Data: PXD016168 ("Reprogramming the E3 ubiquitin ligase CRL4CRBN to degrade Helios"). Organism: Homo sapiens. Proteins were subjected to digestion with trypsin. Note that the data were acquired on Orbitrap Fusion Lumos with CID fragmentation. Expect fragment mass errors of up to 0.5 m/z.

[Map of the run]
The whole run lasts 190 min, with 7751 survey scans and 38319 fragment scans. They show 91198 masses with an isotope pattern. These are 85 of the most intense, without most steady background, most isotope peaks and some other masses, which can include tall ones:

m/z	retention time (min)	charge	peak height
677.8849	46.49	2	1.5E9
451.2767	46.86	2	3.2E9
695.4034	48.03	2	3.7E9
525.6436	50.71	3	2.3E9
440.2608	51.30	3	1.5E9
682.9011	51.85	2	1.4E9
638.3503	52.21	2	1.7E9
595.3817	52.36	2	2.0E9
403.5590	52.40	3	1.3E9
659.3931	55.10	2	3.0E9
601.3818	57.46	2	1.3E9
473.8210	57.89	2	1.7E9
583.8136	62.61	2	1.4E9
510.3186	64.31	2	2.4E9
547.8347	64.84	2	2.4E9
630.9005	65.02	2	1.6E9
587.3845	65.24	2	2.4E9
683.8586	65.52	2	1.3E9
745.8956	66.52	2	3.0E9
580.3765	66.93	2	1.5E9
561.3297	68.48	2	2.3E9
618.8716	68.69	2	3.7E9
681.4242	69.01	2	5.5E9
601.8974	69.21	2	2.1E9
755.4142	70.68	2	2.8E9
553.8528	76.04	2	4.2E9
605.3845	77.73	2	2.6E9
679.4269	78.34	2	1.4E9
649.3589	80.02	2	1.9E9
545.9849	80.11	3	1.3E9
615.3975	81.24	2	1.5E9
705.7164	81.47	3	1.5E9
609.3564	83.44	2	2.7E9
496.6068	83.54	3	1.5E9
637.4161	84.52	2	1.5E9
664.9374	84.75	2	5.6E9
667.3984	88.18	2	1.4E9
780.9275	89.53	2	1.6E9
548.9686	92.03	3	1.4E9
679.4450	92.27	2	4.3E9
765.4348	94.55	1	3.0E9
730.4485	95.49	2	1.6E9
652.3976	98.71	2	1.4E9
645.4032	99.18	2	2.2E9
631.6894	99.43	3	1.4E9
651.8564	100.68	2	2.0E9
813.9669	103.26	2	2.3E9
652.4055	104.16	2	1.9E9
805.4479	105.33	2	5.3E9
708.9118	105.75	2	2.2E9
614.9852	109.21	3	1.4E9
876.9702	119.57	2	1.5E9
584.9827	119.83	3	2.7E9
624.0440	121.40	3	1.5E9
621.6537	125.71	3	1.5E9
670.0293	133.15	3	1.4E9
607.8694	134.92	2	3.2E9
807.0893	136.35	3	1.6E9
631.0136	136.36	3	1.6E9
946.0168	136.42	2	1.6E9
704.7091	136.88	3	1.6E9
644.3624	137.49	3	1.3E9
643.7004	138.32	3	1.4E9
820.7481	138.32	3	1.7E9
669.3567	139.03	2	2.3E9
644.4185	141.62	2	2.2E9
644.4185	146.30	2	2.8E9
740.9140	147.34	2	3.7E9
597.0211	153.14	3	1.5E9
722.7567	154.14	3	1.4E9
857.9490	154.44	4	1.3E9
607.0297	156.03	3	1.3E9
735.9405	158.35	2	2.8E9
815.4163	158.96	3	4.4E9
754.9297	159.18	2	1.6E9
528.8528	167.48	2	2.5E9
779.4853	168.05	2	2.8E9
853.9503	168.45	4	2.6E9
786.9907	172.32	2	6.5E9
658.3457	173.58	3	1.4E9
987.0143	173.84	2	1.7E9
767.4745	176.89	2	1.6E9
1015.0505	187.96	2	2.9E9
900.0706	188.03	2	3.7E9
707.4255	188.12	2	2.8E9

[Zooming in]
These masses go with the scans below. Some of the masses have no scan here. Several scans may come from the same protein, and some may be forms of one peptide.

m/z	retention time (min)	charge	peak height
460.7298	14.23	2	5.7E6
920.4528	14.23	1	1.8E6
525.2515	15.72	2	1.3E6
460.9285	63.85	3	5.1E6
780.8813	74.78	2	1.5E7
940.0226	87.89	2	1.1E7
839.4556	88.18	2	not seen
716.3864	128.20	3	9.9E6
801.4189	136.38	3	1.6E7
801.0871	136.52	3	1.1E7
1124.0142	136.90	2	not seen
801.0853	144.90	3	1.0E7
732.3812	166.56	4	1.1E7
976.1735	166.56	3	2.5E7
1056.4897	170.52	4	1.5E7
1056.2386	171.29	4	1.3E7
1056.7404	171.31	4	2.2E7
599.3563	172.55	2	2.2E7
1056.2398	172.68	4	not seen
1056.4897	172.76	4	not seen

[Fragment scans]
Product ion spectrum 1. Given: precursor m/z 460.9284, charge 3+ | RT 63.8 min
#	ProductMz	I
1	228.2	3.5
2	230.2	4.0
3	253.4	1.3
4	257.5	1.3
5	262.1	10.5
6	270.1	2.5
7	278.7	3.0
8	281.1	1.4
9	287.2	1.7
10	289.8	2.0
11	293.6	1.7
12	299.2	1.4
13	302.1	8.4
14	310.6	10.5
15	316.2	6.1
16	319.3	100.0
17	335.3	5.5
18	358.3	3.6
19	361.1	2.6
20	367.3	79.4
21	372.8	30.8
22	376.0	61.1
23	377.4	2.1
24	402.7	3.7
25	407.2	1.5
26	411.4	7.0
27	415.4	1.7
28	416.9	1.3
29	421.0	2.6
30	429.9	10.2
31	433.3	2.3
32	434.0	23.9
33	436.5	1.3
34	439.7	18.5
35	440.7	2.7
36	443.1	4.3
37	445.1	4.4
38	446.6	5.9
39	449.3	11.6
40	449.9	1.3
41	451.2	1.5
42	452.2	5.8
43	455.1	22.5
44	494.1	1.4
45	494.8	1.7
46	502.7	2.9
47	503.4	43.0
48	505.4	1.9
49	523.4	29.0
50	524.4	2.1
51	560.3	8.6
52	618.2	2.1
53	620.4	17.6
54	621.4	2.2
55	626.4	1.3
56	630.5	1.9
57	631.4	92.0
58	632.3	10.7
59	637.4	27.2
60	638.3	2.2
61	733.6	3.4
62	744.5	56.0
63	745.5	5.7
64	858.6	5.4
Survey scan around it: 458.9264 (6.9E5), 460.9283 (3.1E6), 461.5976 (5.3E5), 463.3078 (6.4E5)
Explained peaks:
262.1 y2++
316.2 b4++
319.3 y3++
358.3 y1-H2O+
372.8 b5++
376.0 y4++
411.4 y5++
429.9 b6++
455.1 precursor-H2O+++
503.4 b7++
523.4 y2+
524.4 y2+ isotope
560.3 b3+
620.4 y3-NH3+
621.4 y3-NH3+ isotope
631.4 b4+
632.3 b4+ isotope
637.4 y3+
638.3 y3+ isotope
744.5 b5+
745.5 b5+ isotope
858.6 b6+
Possible peptides: {"[TMT6plex]-SGWALNM[Oxidation]K[TMT6plex]": 0.99}

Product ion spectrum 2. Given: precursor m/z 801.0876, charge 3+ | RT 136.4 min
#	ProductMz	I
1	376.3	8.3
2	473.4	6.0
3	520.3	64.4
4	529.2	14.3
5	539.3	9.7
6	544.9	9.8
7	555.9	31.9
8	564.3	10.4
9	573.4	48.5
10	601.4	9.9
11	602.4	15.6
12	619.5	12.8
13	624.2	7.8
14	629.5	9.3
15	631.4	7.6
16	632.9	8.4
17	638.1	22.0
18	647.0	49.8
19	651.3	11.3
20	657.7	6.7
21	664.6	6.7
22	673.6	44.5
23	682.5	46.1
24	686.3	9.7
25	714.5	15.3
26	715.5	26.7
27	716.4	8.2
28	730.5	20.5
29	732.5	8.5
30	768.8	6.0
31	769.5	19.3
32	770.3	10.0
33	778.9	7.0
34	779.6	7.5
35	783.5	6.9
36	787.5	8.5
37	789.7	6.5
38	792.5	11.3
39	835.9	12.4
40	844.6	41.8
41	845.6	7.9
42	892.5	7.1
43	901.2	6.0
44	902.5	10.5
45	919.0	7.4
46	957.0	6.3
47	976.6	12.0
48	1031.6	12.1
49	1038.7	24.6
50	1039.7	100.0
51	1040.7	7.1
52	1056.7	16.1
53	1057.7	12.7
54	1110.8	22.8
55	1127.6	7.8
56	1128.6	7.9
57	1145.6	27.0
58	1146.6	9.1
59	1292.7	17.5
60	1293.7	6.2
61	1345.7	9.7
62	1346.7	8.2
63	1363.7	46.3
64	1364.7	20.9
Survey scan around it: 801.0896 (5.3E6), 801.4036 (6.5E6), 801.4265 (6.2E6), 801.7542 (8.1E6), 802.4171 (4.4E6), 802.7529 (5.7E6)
Explained peaks: none made
Possible peptides: not identified

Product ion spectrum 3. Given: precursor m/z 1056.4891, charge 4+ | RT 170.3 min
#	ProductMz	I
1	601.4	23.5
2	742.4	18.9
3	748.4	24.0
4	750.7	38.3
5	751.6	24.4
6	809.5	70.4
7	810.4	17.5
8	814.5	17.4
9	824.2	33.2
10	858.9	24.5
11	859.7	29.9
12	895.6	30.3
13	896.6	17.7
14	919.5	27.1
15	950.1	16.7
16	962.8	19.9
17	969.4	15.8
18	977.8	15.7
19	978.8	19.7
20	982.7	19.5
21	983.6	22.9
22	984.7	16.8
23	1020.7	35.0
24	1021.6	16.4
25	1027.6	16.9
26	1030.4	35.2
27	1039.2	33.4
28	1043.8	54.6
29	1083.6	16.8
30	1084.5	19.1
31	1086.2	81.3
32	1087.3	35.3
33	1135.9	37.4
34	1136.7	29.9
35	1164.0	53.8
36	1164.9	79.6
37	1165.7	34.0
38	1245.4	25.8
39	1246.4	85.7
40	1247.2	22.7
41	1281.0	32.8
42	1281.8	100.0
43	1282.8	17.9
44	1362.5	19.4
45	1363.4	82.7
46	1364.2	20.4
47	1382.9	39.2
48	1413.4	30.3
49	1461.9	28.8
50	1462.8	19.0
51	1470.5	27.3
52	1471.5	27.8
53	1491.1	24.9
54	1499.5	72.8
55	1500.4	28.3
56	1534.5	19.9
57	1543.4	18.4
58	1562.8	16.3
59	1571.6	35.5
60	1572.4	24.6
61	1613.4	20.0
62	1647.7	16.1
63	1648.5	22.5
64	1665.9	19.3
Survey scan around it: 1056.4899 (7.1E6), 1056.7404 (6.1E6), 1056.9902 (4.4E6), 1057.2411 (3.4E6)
Explained peaks:
601.4 b4+
748.4 b5+
809.5 y14++
895.6 b6+
896.6 b6+ isotope
919.5 y16++
982.7 b7+
1020.7 y18++
1083.6 b8+
1086.2 y19++
1135.9 y20++
1164.0 y21++
1281.0 y23++
1413.4 y25++
1461.9 y13+
1462.8 y13+ isotope
1470.5 y26++
Possible peptides: {"[TMT6plex]-LSGNM[Oxidation]FSTGSGNTYAYGVMDSGYRPN[Deamidated]LSPEEAYDLGR": 0.90}

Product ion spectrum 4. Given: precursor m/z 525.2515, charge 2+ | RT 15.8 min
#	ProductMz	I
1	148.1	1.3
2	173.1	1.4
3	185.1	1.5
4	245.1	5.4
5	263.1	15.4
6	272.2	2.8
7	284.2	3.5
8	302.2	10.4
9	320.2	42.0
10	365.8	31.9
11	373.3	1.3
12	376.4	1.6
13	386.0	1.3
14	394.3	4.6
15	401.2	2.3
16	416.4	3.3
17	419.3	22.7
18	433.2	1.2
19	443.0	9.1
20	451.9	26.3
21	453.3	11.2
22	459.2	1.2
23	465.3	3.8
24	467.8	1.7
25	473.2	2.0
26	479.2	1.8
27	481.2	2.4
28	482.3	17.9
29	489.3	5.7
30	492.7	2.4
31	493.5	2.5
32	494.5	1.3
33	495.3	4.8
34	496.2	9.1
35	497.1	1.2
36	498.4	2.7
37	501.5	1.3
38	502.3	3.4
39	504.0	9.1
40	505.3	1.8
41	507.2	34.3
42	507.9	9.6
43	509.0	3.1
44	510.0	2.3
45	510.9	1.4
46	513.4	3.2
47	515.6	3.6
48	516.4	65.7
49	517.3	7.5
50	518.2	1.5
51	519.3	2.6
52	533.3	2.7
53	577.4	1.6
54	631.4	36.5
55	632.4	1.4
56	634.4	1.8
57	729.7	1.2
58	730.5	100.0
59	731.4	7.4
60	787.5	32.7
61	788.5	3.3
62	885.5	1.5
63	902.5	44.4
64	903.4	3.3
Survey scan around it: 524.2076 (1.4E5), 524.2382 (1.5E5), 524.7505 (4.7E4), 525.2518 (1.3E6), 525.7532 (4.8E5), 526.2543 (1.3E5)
Explained peaks:
148.1 y1+
245.1 y2-H2O+
263.1 y2+
302.2 y3-H2O+
320.2 y3+
401.2 y4-H2O+
416.4 b2+
419.3 y4+
489.3 a3+
516.4 precursor-H2O++
533.3 y5+
631.4 b4+
632.4 b4+ isotope
730.5 b5+
731.4 b5+ isotope
787.5 b6+
788.5 b6+ isotope
902.5 b7+
903.4 b7+ isotope
Possible peptides: {"[TMT6plex]-DATNVGDE": 0.99}

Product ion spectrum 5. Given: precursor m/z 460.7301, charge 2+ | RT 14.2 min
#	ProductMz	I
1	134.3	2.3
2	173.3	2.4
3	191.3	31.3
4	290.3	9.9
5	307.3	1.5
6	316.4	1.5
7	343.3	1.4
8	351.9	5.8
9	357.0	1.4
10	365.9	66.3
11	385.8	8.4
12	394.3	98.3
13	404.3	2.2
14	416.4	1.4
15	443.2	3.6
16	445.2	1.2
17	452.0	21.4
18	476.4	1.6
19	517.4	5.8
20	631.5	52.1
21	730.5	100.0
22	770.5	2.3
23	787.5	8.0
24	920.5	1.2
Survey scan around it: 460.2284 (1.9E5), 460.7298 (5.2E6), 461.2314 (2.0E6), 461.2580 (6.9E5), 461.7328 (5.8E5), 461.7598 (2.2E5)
Against scan 4, this peptide measures about 129.04 Da lighter. The peaks in common include that scan's b2+, b4+, b5+ and b6+. Moved by the same mass: that scan's y2+ to 134.3 (y1+ here), y3+ to 191.3 (y2+ here), y4+ to 290.3 (y3+ here), y5+ to 404.3 (y4+ here).
Explained peaks:
134.3 y1+
173.3 y2-H2O+
191.3 y2+
290.3 y3+
404.3 y4+
416.4 b2+
452.0 precursor-H2O++
517.4 b3+
631.5 b4+
730.5 b5+
770.5 b6-NH3+
787.5 b6+
Possible peptides: {"[TMT6plex]-DATNVGD": 0.99}

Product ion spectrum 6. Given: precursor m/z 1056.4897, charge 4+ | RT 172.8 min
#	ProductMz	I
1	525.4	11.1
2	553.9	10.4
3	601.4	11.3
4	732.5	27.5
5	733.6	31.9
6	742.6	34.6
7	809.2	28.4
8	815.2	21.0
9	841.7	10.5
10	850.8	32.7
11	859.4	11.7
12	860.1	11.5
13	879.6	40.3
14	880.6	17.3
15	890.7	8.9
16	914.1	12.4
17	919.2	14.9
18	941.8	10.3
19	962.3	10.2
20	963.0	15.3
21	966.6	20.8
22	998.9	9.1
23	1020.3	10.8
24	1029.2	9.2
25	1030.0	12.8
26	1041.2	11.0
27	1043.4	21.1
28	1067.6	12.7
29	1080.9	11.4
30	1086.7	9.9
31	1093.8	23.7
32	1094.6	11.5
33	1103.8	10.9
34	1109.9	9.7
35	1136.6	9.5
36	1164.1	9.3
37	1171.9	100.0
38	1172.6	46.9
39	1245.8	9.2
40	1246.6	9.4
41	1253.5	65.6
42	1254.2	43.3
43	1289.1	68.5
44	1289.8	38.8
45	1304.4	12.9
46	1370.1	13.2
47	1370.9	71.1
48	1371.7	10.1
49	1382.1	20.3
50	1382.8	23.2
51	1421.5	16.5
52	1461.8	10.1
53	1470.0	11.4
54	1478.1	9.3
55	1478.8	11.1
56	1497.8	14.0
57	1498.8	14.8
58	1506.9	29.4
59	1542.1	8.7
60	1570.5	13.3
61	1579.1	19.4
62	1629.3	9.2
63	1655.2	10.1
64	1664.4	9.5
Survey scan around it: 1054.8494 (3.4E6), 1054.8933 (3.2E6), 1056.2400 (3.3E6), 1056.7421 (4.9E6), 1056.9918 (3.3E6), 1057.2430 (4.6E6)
Explained peaks:
601.4 b4+
732.5 b5+
742.6 b13++
879.6 b6+
880.6 b6+ isotope
963.0 y17++
966.6 b7+
1067.6 b8+
1136.6 y10+
1171.9 y21++
1246.6 y34+++
1253.5 y22++
1289.1 y23++
1370.9 y24++
1382.1 b24++
1382.8 b12+
1421.5 y25++ or b25-H2O++
1461.8 y13+
1478.1 y26++
1506.9 y27++
1579.1 y29++ or b28-H2O++
1629.3 y30++
Possible peptides: {"[TMT6plex]-LSGNMFSTGSGNTYAYGVM[Oxidation]DSGYRPN[Deamidated]LSPEEAYDLGR": 0.80, "[TMT6plex]-LSGNMFSTGSGNTYAYGVM[Oxidation]DSGYRPNLSPEEAYDLGR picked at isotope +1": 0.05, "other": 0.15}

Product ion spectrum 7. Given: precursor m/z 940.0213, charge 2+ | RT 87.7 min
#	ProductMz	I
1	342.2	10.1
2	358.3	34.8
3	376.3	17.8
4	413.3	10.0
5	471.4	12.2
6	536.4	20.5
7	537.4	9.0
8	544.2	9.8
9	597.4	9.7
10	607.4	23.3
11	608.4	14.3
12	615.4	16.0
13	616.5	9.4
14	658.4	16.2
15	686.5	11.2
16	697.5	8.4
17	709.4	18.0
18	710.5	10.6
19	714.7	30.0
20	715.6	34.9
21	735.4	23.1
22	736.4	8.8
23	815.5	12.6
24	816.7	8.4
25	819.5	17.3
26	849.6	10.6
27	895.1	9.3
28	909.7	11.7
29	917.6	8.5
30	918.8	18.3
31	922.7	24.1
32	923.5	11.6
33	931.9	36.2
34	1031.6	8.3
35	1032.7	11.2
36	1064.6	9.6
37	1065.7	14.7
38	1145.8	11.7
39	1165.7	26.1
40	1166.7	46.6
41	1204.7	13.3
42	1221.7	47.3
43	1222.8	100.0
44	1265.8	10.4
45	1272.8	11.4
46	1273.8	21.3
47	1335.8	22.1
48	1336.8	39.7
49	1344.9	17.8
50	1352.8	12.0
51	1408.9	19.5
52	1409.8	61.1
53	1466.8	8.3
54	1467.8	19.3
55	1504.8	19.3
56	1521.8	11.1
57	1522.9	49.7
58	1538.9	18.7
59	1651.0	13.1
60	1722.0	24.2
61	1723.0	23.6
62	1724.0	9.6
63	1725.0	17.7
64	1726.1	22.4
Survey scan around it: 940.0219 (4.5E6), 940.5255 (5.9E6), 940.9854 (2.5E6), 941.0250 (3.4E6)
Explained peaks:
358.3 b1+
376.3 y1+
471.4 b2+
536.4 y2+
537.4 y2+ isotope
597.4 b4-H2O+
607.4 y3+
615.4 b4+
686.5 a5+
697.5 b5-NH3+
735.4 y4+
736.4 y4+ isotope
815.5 b6+
816.7 b6+ isotope
917.6 y6-H2O+
931.9 precursor-NH3++
1031.6 b8+
1064.6 y7+
1165.7 y8+
1272.8 b10+
1408.9 y11+
1504.8 y12-NH3+
1521.8 y12+
Possible peptides: {"[TMT6plex]-QIGSVTESLQAC[Carbamidomethyl]K[TMT6plex]": 0.60, "[TMT6plex]-QIGSVTESIQAC[Carbamidomethyl]K[TMT6plex]": 0.35}

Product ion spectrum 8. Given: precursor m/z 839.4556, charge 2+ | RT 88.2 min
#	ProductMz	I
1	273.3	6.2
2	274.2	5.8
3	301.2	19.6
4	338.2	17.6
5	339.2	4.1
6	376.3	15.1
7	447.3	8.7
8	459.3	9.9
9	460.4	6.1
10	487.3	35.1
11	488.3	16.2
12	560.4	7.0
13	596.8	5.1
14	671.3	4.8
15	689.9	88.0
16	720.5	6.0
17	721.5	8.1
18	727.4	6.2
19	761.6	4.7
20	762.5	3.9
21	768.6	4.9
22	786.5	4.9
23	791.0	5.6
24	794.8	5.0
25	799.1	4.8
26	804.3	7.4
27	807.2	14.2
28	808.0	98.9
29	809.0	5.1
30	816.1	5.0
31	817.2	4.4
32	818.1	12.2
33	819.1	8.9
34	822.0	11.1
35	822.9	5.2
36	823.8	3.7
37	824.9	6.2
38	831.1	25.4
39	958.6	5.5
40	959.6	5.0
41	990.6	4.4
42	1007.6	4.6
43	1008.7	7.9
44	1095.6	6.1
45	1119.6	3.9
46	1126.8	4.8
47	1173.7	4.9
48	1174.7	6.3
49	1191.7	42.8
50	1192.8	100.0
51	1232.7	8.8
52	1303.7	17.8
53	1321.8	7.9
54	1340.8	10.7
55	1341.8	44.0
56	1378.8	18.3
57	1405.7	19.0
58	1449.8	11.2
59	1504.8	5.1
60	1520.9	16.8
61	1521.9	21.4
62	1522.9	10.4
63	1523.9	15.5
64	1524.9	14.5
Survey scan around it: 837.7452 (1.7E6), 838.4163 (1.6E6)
Explained peaks:
273.3 a1+
301.2 b1+
376.3 y1+
447.3 y2+
459.3 a2+
487.3 b2+
560.4 y3+
671.3 b4+
720.5 y4+
958.6 b7+
990.6 y7-NH3+
1007.6 y7+
1173.7 y9-H2O+
1174.7 y9-NH3+
1191.7 y9+
Possible peptides: {"[TMT6plex]-AWPSGTEC[Carbamidomethyl]IAK[TMT6plex]": 0.99}

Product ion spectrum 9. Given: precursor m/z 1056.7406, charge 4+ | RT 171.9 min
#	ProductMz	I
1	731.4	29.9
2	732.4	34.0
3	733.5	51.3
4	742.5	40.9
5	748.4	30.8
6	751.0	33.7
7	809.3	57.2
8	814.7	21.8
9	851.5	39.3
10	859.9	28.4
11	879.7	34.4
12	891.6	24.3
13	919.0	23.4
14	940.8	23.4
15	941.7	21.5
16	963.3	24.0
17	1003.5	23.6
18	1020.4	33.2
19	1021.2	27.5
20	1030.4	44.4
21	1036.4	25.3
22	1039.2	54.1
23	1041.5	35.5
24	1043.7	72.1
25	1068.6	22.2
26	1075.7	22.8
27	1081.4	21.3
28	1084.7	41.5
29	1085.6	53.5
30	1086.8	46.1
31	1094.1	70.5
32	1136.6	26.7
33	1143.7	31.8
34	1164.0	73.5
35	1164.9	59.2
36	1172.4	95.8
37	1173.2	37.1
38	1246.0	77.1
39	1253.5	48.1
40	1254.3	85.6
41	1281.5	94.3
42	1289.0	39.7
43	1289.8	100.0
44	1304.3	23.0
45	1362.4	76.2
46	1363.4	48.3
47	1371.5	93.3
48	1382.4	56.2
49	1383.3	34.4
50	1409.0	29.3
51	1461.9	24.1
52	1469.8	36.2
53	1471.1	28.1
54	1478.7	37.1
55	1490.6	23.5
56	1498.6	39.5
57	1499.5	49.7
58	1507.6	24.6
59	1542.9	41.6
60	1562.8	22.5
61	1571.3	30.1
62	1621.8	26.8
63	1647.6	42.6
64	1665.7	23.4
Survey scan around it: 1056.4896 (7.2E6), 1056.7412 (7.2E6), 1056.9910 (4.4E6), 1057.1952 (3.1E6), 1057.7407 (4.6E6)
Explained peaks:
732.4 b5+
879.7 b6+
919.0 y16++
1020.4 y18++
1136.6 y10+
1253.5 y22++
1289.0 y23++
Possible peptides: {"[TMT6plex]-LSGNMFSTGSGNTYAYGVM[Oxidation]DSGYRPNLSPEEAYDLGR picked at isotope +2": 0.45, "[TMT6plex]-LSGNM[Oxidation]FSTGSGNTYAYGVMDSGYRPNLSPEEAYDLGR picked at isotope +2": 0.25, "[TMT6plex]-LSGNM[Oxidation]FSTGSGNTYAYGVMDSGYRPN[Deamidated]LSPEEAYDLGR picked at isotope +1": 0.15, "other": 0.15}

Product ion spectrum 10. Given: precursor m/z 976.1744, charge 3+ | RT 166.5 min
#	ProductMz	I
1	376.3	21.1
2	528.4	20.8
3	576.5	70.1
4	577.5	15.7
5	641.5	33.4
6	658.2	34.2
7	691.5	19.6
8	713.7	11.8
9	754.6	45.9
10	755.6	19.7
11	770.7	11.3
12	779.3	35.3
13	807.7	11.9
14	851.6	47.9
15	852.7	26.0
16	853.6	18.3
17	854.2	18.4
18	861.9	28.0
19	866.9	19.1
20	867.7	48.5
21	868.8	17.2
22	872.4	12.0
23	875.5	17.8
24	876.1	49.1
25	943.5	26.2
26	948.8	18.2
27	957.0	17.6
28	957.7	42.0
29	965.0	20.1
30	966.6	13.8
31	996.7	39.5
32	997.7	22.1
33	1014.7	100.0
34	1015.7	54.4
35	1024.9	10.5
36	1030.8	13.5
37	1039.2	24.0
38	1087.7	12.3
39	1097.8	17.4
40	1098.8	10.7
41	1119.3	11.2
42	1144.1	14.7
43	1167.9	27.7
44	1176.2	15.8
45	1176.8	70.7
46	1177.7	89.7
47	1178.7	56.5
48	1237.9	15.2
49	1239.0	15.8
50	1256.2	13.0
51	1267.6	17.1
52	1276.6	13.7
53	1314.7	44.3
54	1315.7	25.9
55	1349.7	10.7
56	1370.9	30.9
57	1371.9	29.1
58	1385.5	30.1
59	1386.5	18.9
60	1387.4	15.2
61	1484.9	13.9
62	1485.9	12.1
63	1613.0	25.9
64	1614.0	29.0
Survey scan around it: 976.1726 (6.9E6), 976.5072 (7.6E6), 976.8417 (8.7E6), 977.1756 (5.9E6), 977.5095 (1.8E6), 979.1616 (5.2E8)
Explained peaks:
376.3 y1+
528.4 b3+
576.5 y3+
577.5 y3+ isotope
641.5 b4+
658.2 y8++
691.5 y4+
754.6 b5+
755.6 b5+ isotope
779.3 y10++
851.6 y5+
852.7 y5+ isotope
867.7 b6+
868.8 b6+ isotope
872.4 y12++
875.5 b14++
957.0 b15++ or y14-H2O++
996.7 b7+
997.7 b7+ isotope
1014.7 y6+
1015.7 y6+ isotope
1030.8 y15++
1097.8 b8+
1098.8 b8+ isotope
1176.2 b18++
1177.7 y7+
1178.7 y7+ isotope
1314.7 y8+
1315.7 y8+ isotope
1370.9 b11+
1371.9 b11+ isotope
1484.9 b12+
1485.9 b12+ isotope
1613.0 b13+
1614.0 b13+ isotope
Possible peptides: {"[TMT6plex]-AVQLLLETSADNQHYYC[Carbamidomethyl]DSLK[TMT6plex]": 0.99}

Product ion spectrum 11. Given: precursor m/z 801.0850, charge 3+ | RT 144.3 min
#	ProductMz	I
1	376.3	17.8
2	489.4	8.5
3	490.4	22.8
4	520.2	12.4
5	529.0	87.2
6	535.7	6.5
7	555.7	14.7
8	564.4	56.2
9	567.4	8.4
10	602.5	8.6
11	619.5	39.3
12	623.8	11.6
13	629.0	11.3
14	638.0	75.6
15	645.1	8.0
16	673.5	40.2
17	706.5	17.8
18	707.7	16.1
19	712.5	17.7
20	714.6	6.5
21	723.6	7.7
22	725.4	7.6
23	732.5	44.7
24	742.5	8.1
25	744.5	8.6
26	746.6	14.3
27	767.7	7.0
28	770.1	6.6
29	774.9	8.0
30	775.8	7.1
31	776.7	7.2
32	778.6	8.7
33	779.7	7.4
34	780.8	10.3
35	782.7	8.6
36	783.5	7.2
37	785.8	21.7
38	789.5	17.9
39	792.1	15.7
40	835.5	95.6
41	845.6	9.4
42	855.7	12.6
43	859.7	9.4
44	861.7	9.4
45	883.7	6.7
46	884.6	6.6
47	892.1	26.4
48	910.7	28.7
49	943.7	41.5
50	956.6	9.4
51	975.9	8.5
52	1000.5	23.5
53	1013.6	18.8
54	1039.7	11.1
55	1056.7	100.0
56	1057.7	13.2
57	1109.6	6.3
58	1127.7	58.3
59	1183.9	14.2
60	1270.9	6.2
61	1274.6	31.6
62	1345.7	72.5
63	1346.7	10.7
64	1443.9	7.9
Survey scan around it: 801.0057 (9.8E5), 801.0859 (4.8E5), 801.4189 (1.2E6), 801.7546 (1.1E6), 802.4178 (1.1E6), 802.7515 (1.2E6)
Explained peaks:
376.3 y1+
490.4 y2+
529.0 y7++
535.7 b9++
564.4 b10++
602.5 y3-NH3+
619.5 y3+
629.0 b11-H2O++ or y9-H2O++
638.0 y9++ or b11++
673.5 b12++
712.5 b5+
714.6 y4-H2O+
732.5 y4+
770.1 b14-H2O++
835.5 b15++
845.6 y5+
892.1 b16++
956.6 b17++
1013.6 b8+ or b18++
1039.7 y7-NH3+
1056.7 y7+
1057.7 y7+ isotope
1109.6 b10-H2O+
1127.7 y8+ or b10+
1274.6 b11+
1345.7 b12+
1346.7 b12+ isotope
Possible peptides: {"[TMT6plex]-D[Dehydrated]ATNVGDEGGFAPNILENK[TMT6plex]": 0.45, "[TMT6plex]-DAT[Dehydrated]NVGDEGGFAPNILENK[TMT6plex]": 0.35, "[TMT6plex]-DATNVGD[Dehydrated]EGGFAPNILENK[TMT6plex]": 0.05, "other": 0.15}

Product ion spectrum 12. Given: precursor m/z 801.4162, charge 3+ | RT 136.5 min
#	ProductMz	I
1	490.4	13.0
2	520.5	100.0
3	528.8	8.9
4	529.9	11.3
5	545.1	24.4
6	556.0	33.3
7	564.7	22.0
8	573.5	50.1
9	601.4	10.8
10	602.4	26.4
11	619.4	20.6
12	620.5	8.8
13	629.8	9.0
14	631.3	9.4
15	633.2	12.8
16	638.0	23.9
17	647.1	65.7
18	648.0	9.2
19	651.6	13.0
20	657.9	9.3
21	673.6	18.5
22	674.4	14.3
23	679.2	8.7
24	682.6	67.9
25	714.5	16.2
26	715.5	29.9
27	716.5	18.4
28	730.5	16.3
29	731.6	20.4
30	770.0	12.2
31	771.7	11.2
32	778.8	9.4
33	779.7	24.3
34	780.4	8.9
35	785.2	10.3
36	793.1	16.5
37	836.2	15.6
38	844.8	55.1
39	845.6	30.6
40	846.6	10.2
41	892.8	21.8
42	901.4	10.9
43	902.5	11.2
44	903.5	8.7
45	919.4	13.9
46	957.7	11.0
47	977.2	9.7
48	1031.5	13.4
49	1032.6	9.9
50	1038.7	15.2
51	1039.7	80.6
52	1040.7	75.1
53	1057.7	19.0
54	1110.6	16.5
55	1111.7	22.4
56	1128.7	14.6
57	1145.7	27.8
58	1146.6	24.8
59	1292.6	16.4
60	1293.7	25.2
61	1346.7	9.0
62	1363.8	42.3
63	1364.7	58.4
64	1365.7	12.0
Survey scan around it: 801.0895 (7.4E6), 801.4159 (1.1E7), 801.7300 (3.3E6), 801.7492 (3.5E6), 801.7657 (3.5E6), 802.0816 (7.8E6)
Explained peaks: none made
Possible peptides: unknown

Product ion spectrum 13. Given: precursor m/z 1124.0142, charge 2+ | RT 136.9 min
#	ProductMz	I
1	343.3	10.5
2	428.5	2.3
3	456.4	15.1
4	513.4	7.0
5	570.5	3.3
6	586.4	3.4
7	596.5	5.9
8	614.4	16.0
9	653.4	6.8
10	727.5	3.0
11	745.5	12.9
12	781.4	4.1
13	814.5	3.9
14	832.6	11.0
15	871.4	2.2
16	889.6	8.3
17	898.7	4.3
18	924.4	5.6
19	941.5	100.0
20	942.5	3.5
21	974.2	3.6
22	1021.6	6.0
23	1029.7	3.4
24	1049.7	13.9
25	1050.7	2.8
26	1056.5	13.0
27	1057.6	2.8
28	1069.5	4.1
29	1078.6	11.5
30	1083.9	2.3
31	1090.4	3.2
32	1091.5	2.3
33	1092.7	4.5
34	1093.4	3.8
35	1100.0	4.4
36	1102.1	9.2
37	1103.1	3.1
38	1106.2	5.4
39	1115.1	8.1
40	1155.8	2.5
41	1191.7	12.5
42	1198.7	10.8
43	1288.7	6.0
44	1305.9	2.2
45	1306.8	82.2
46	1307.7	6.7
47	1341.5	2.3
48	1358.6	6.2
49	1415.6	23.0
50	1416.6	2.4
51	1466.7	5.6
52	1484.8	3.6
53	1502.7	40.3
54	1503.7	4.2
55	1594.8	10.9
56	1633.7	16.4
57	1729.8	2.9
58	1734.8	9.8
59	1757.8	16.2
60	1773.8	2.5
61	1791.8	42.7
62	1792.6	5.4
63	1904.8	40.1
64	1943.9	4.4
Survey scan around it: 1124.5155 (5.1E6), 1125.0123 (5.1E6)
Explained peaks:
343.3 b1+
428.5 a2+
456.4 b2+
513.4 b3+
586.4 a4+
596.5 b4-H2O+
614.4 b4+
653.4 y4+
727.5 b5-H2O+
745.5 b5+
781.4 y5+
814.5 b6-H2O+
832.6 b6+
889.6 b7+
924.4 y6-NH3+
941.5 y6+
942.5 y6+ isotope
1021.6 a8+
1049.7 b8+
1050.7 b8+ isotope
1056.5 y7+
1057.6 y7+ isotope
1092.7 a9+
1115.1 precursor-H2O++
1191.7 b10+
1198.7 y9+
1288.7 b11-H2O+
1306.8 b11+
1307.7 b11+ isotope
1341.5 y10-NH3+
1358.6 y10+
1415.6 y11+
1416.6 y11+ isotope
1466.7 b12+
1484.8 y12-H2O+
1502.7 y12+
1503.7 y12+ isotope
1594.8 b13+
1633.7 y13+
1729.8 a14+
1734.8 y14+
1757.8 b14+
1773.8 y15-H2O+
1791.8 y15+
1792.6 y15+ isotope
1904.8 y16+
1943.9 b15+
Possible peptides: {"[TMT6plex]-LLGTMSGC[Carbamidomethyl]AADC[Carbamidomethyl]QYWER": 0.99}

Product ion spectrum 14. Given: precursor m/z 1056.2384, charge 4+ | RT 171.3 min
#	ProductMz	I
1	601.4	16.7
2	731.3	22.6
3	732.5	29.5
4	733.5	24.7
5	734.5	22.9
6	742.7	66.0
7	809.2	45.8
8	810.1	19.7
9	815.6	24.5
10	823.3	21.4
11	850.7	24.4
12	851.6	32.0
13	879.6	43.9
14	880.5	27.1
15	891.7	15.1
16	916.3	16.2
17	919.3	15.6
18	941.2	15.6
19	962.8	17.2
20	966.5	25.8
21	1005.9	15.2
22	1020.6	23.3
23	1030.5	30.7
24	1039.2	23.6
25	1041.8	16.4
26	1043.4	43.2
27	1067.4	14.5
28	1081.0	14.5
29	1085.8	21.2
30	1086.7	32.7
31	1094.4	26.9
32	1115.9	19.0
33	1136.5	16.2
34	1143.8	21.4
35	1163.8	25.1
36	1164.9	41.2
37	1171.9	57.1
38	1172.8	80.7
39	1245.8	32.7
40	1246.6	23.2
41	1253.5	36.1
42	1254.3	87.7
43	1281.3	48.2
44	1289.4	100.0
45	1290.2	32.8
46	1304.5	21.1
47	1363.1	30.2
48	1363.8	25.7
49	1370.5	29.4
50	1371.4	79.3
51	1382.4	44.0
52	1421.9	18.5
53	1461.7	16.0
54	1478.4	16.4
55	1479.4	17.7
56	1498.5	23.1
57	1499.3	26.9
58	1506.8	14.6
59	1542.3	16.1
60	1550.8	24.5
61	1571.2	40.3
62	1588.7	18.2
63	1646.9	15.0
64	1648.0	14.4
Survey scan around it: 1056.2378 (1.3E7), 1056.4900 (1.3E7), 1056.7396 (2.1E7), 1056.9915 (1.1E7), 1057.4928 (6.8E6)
Explained peaks:
601.4 b4+
732.5 b5+
809.2 y14++
823.3 y7+
879.6 b6+
880.5 b6+ isotope
962.8 y17++
966.5 b7+
1067.4 b8+
1136.5 y10+
1171.9 y21++
1253.5 y22++
1363.8 y12+
1370.5 y24++
1646.9 b14+
1648.0 b14+ isotope
Possible peptides: {"[TMT6plex]-LSGNMFSTGSGNTYAYGVM[Oxidation]DSGYRPNLSPEEAYDLGR": 0.98}

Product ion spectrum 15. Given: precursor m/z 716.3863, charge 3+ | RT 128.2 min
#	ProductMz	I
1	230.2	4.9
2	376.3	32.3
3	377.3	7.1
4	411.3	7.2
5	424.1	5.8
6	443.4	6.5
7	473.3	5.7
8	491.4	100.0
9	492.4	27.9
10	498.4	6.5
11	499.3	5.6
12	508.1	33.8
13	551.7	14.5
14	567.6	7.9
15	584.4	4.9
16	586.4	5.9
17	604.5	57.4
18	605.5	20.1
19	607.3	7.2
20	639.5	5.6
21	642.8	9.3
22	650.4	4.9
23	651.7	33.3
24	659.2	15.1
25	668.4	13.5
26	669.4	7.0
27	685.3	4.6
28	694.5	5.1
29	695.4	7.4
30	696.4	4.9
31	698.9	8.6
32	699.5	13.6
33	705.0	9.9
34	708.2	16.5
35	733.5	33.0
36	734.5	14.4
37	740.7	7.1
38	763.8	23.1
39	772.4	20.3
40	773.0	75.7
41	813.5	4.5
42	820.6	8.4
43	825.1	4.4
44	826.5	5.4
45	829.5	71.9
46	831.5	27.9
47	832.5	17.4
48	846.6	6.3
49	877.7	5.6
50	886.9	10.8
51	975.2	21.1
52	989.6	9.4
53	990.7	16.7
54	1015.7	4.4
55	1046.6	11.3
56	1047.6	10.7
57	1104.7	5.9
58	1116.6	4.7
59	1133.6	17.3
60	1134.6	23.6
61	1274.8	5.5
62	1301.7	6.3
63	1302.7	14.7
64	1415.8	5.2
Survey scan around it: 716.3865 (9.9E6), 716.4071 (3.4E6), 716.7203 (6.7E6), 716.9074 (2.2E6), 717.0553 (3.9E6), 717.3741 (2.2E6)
Explained peaks:
376.3 y1+
377.3 y1+ isotope
424.1 y5++
473.3 y2-H2O+
491.4 y2+
492.4 y2+ isotope
508.1 y7++
551.7 y8++
586.4 y3-H2O+
604.5 y3+
605.5 y3+ isotope
651.7 b12++
659.2 y10++
668.4 b6+
669.4 b6+ isotope
698.9 b13-H2O++
708.2 b13++
733.5 y4+
734.5 y4+ isotope
740.7 y11++
772.4 b14++
813.5 b7-H2O+
831.5 b7+
832.5 b7+ isotope
846.6 y5+
877.7 b16-H2O++
886.9 b16++
1046.6 b9+
1116.6 b10-NH3+
1133.6 b10+
1301.7 b12+
Possible peptides: {"EPVQTLYSQSPALELDK[TMT6plex]": 0.99}

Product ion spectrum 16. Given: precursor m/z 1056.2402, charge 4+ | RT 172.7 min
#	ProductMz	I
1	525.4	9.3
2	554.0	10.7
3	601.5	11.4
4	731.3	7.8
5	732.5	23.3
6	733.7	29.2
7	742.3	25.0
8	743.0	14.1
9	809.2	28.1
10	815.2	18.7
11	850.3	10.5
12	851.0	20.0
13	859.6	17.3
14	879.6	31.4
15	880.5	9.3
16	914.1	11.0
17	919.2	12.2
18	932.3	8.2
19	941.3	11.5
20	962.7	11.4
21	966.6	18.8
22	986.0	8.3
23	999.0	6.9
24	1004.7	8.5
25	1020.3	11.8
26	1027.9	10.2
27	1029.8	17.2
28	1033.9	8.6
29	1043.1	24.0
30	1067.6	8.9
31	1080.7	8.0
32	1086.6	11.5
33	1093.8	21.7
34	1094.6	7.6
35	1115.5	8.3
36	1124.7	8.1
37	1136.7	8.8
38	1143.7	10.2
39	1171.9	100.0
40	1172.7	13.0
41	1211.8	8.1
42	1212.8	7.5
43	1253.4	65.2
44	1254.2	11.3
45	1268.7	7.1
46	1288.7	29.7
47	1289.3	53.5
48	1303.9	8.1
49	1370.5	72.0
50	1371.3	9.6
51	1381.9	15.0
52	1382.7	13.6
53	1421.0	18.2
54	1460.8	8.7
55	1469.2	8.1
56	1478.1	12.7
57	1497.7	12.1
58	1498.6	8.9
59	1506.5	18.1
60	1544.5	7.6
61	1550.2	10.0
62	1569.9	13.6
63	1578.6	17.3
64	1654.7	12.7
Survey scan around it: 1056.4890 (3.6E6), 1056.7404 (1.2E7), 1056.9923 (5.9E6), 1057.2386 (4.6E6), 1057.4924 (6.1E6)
Same precursor as scan 14. Shared peaks include scan 14's b7+, b8+, y10+, y14++, y17++, y21++, y22++ and y24++.
Explained peaks:
601.5 b4+
731.3 y13++
732.5 b5+
809.2 y14++
859.6 y23+++ or b15++
879.6 b6+
880.5 b6+ isotope
914.1 y24+++
919.2 y16++
962.7 y17++
966.6 b7+
1004.7 y27+++
1020.3 y18++
1067.6 b8+
1093.8 y19++
1115.5 y31+++
1124.7 b9+
1136.7 y10+
1171.9 y21++
1211.8 b10+
1212.8 b10+ isotope
1253.4 y22++
1268.7 b11+
1288.7 y23++
1303.9 b23++
1370.5 y24++
1381.9 b24++
1382.7 b12+
1421.0 y25++
1460.8 y13+
1506.5 y27++
1550.2 y28++
1578.6 y29++ or b28-H2O++
Possible peptides: {"[TMT6plex]-LSGNMFSTGSGNTYAYGVM[Oxidation]DSGYRPNLSPEEAYDLGR": 0.99}

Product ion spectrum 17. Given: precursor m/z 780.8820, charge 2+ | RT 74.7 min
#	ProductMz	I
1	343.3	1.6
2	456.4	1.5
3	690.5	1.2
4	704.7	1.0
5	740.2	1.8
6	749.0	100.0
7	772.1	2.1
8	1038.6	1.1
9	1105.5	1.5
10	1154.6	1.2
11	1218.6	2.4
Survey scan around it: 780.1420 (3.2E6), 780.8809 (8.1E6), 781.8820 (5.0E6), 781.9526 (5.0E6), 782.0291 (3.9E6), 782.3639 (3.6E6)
Explained peaks:
343.3 b1+
456.4 b2+
772.1 precursor-H2O++
1218.6 y9+
Possible peptides: {"[TMT6plex]-LLSNM[Oxidation]MC[Carbamidomethyl]QYR": 0.40, "[TMT6plex]-LLSNMM[Oxidation]C[Carbamidomethyl]QYR": 0.20, "other": 0.40}

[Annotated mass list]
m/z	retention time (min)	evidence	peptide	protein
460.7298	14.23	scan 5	[TMT6plex]-DATNVGD	ENO1 (or a close relative)
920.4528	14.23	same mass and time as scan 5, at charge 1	[TMT6plex]-DATNVGD	ENO1 (or a close relative)
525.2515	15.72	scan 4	[TMT6plex]-DATNVGDE	ENO1 (or a close relative)
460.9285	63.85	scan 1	[TMT6plex]-SGWALNM[Oxidation]K[TMT6plex]	CSK
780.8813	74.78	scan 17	[TMT6plex]-LLSNM[Oxidation]MC[Carbamidomethyl]QYR (only a guess)	PSMB8, if the peptide is right
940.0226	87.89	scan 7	[TMT6plex]-QIGSVTESLQAC[Carbamidomethyl]K[TMT6plex] (I or L uncertain)	ENO1 (or a close relative)
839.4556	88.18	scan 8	[TMT6plex]-AWPSGTEC[Carbamidomethyl]IAK[TMT6plex]	CSK
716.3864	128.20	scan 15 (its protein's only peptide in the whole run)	EPVQTLYSQSPALELDK[TMT6plex]	NRBP1 (rests on one peptide)
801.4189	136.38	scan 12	no label	-
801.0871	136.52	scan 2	no label	-
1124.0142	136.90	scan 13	[TMT6plex]-LLGTMSGC[Carbamidomethyl]AADC[Carbamidomethyl]QYWER	PSMB8
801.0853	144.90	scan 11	[TMT6plex]-D[Dehydrated]ATNVGDEGGFAPNILENK[TMT6plex] (site uncertain)	ENO1
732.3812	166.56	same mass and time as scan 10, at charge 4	[TMT6plex]-AVQLLLETSADNQHYYC[Carbamidomethyl]DSLK[TMT6plex]	WDR11
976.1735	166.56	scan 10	[TMT6plex]-AVQLLLETSADNQHYYC[Carbamidomethyl]DSLK[TMT6plex]	WDR11
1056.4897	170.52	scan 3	[TMT6plex]-LSGNM[Oxidation]FSTGSGNTYAYGVMDSGYRPN[Deamidated]LSPEEAYDLGR	PSMB8
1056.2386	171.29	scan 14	[TMT6plex]-LSGNMFSTGSGNTYAYGVM[Oxidation]DSGYRPNLSPEEAYDLGR	PSMB8
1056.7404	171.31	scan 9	[TMT6plex]-LSGNMFSTGSGNTYAYGVM[Oxidation]DSGYRPNLSPEEAYDLGR picked at isotope +2 (only a guess)	PSMB8, if the peptide is right
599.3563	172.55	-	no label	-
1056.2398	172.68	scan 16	[TMT6plex]-LSGNMFSTGSGNTYAYGVM[Oxidation]DSGYRPNLSPEEAYDLGR	PSMB8
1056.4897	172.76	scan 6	[TMT6plex]-LSGNMFSTGSGNTYAYGVM[Oxidation]DSGYRPN[Deamidated]LSPEEAYDLGR (uncertain)	PSMB8

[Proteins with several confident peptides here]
- Scans 1 and 8: 2 peptides of Tyrosine-protein kinase CSK (CSK, P41240). These scans cover residues 7-17 and 186-193 of its 450 residues.
- Scans 3, 6, 13, 14 and 16: 2 peptides of Proteasome subunit beta type-8 (PSMB8, P28062). These scans cover residues 113-129 and 193-229 of its 276 residues. Scans 9 and 17 may belong here too.
- Scans 4, 5, 7 and 11: 4 peptides of Alpha-enolase (ENO1, P06733). These scans cover residues 203-221 and 346-358 of its 434 residues. 3 of the peptides could also come from a close relative.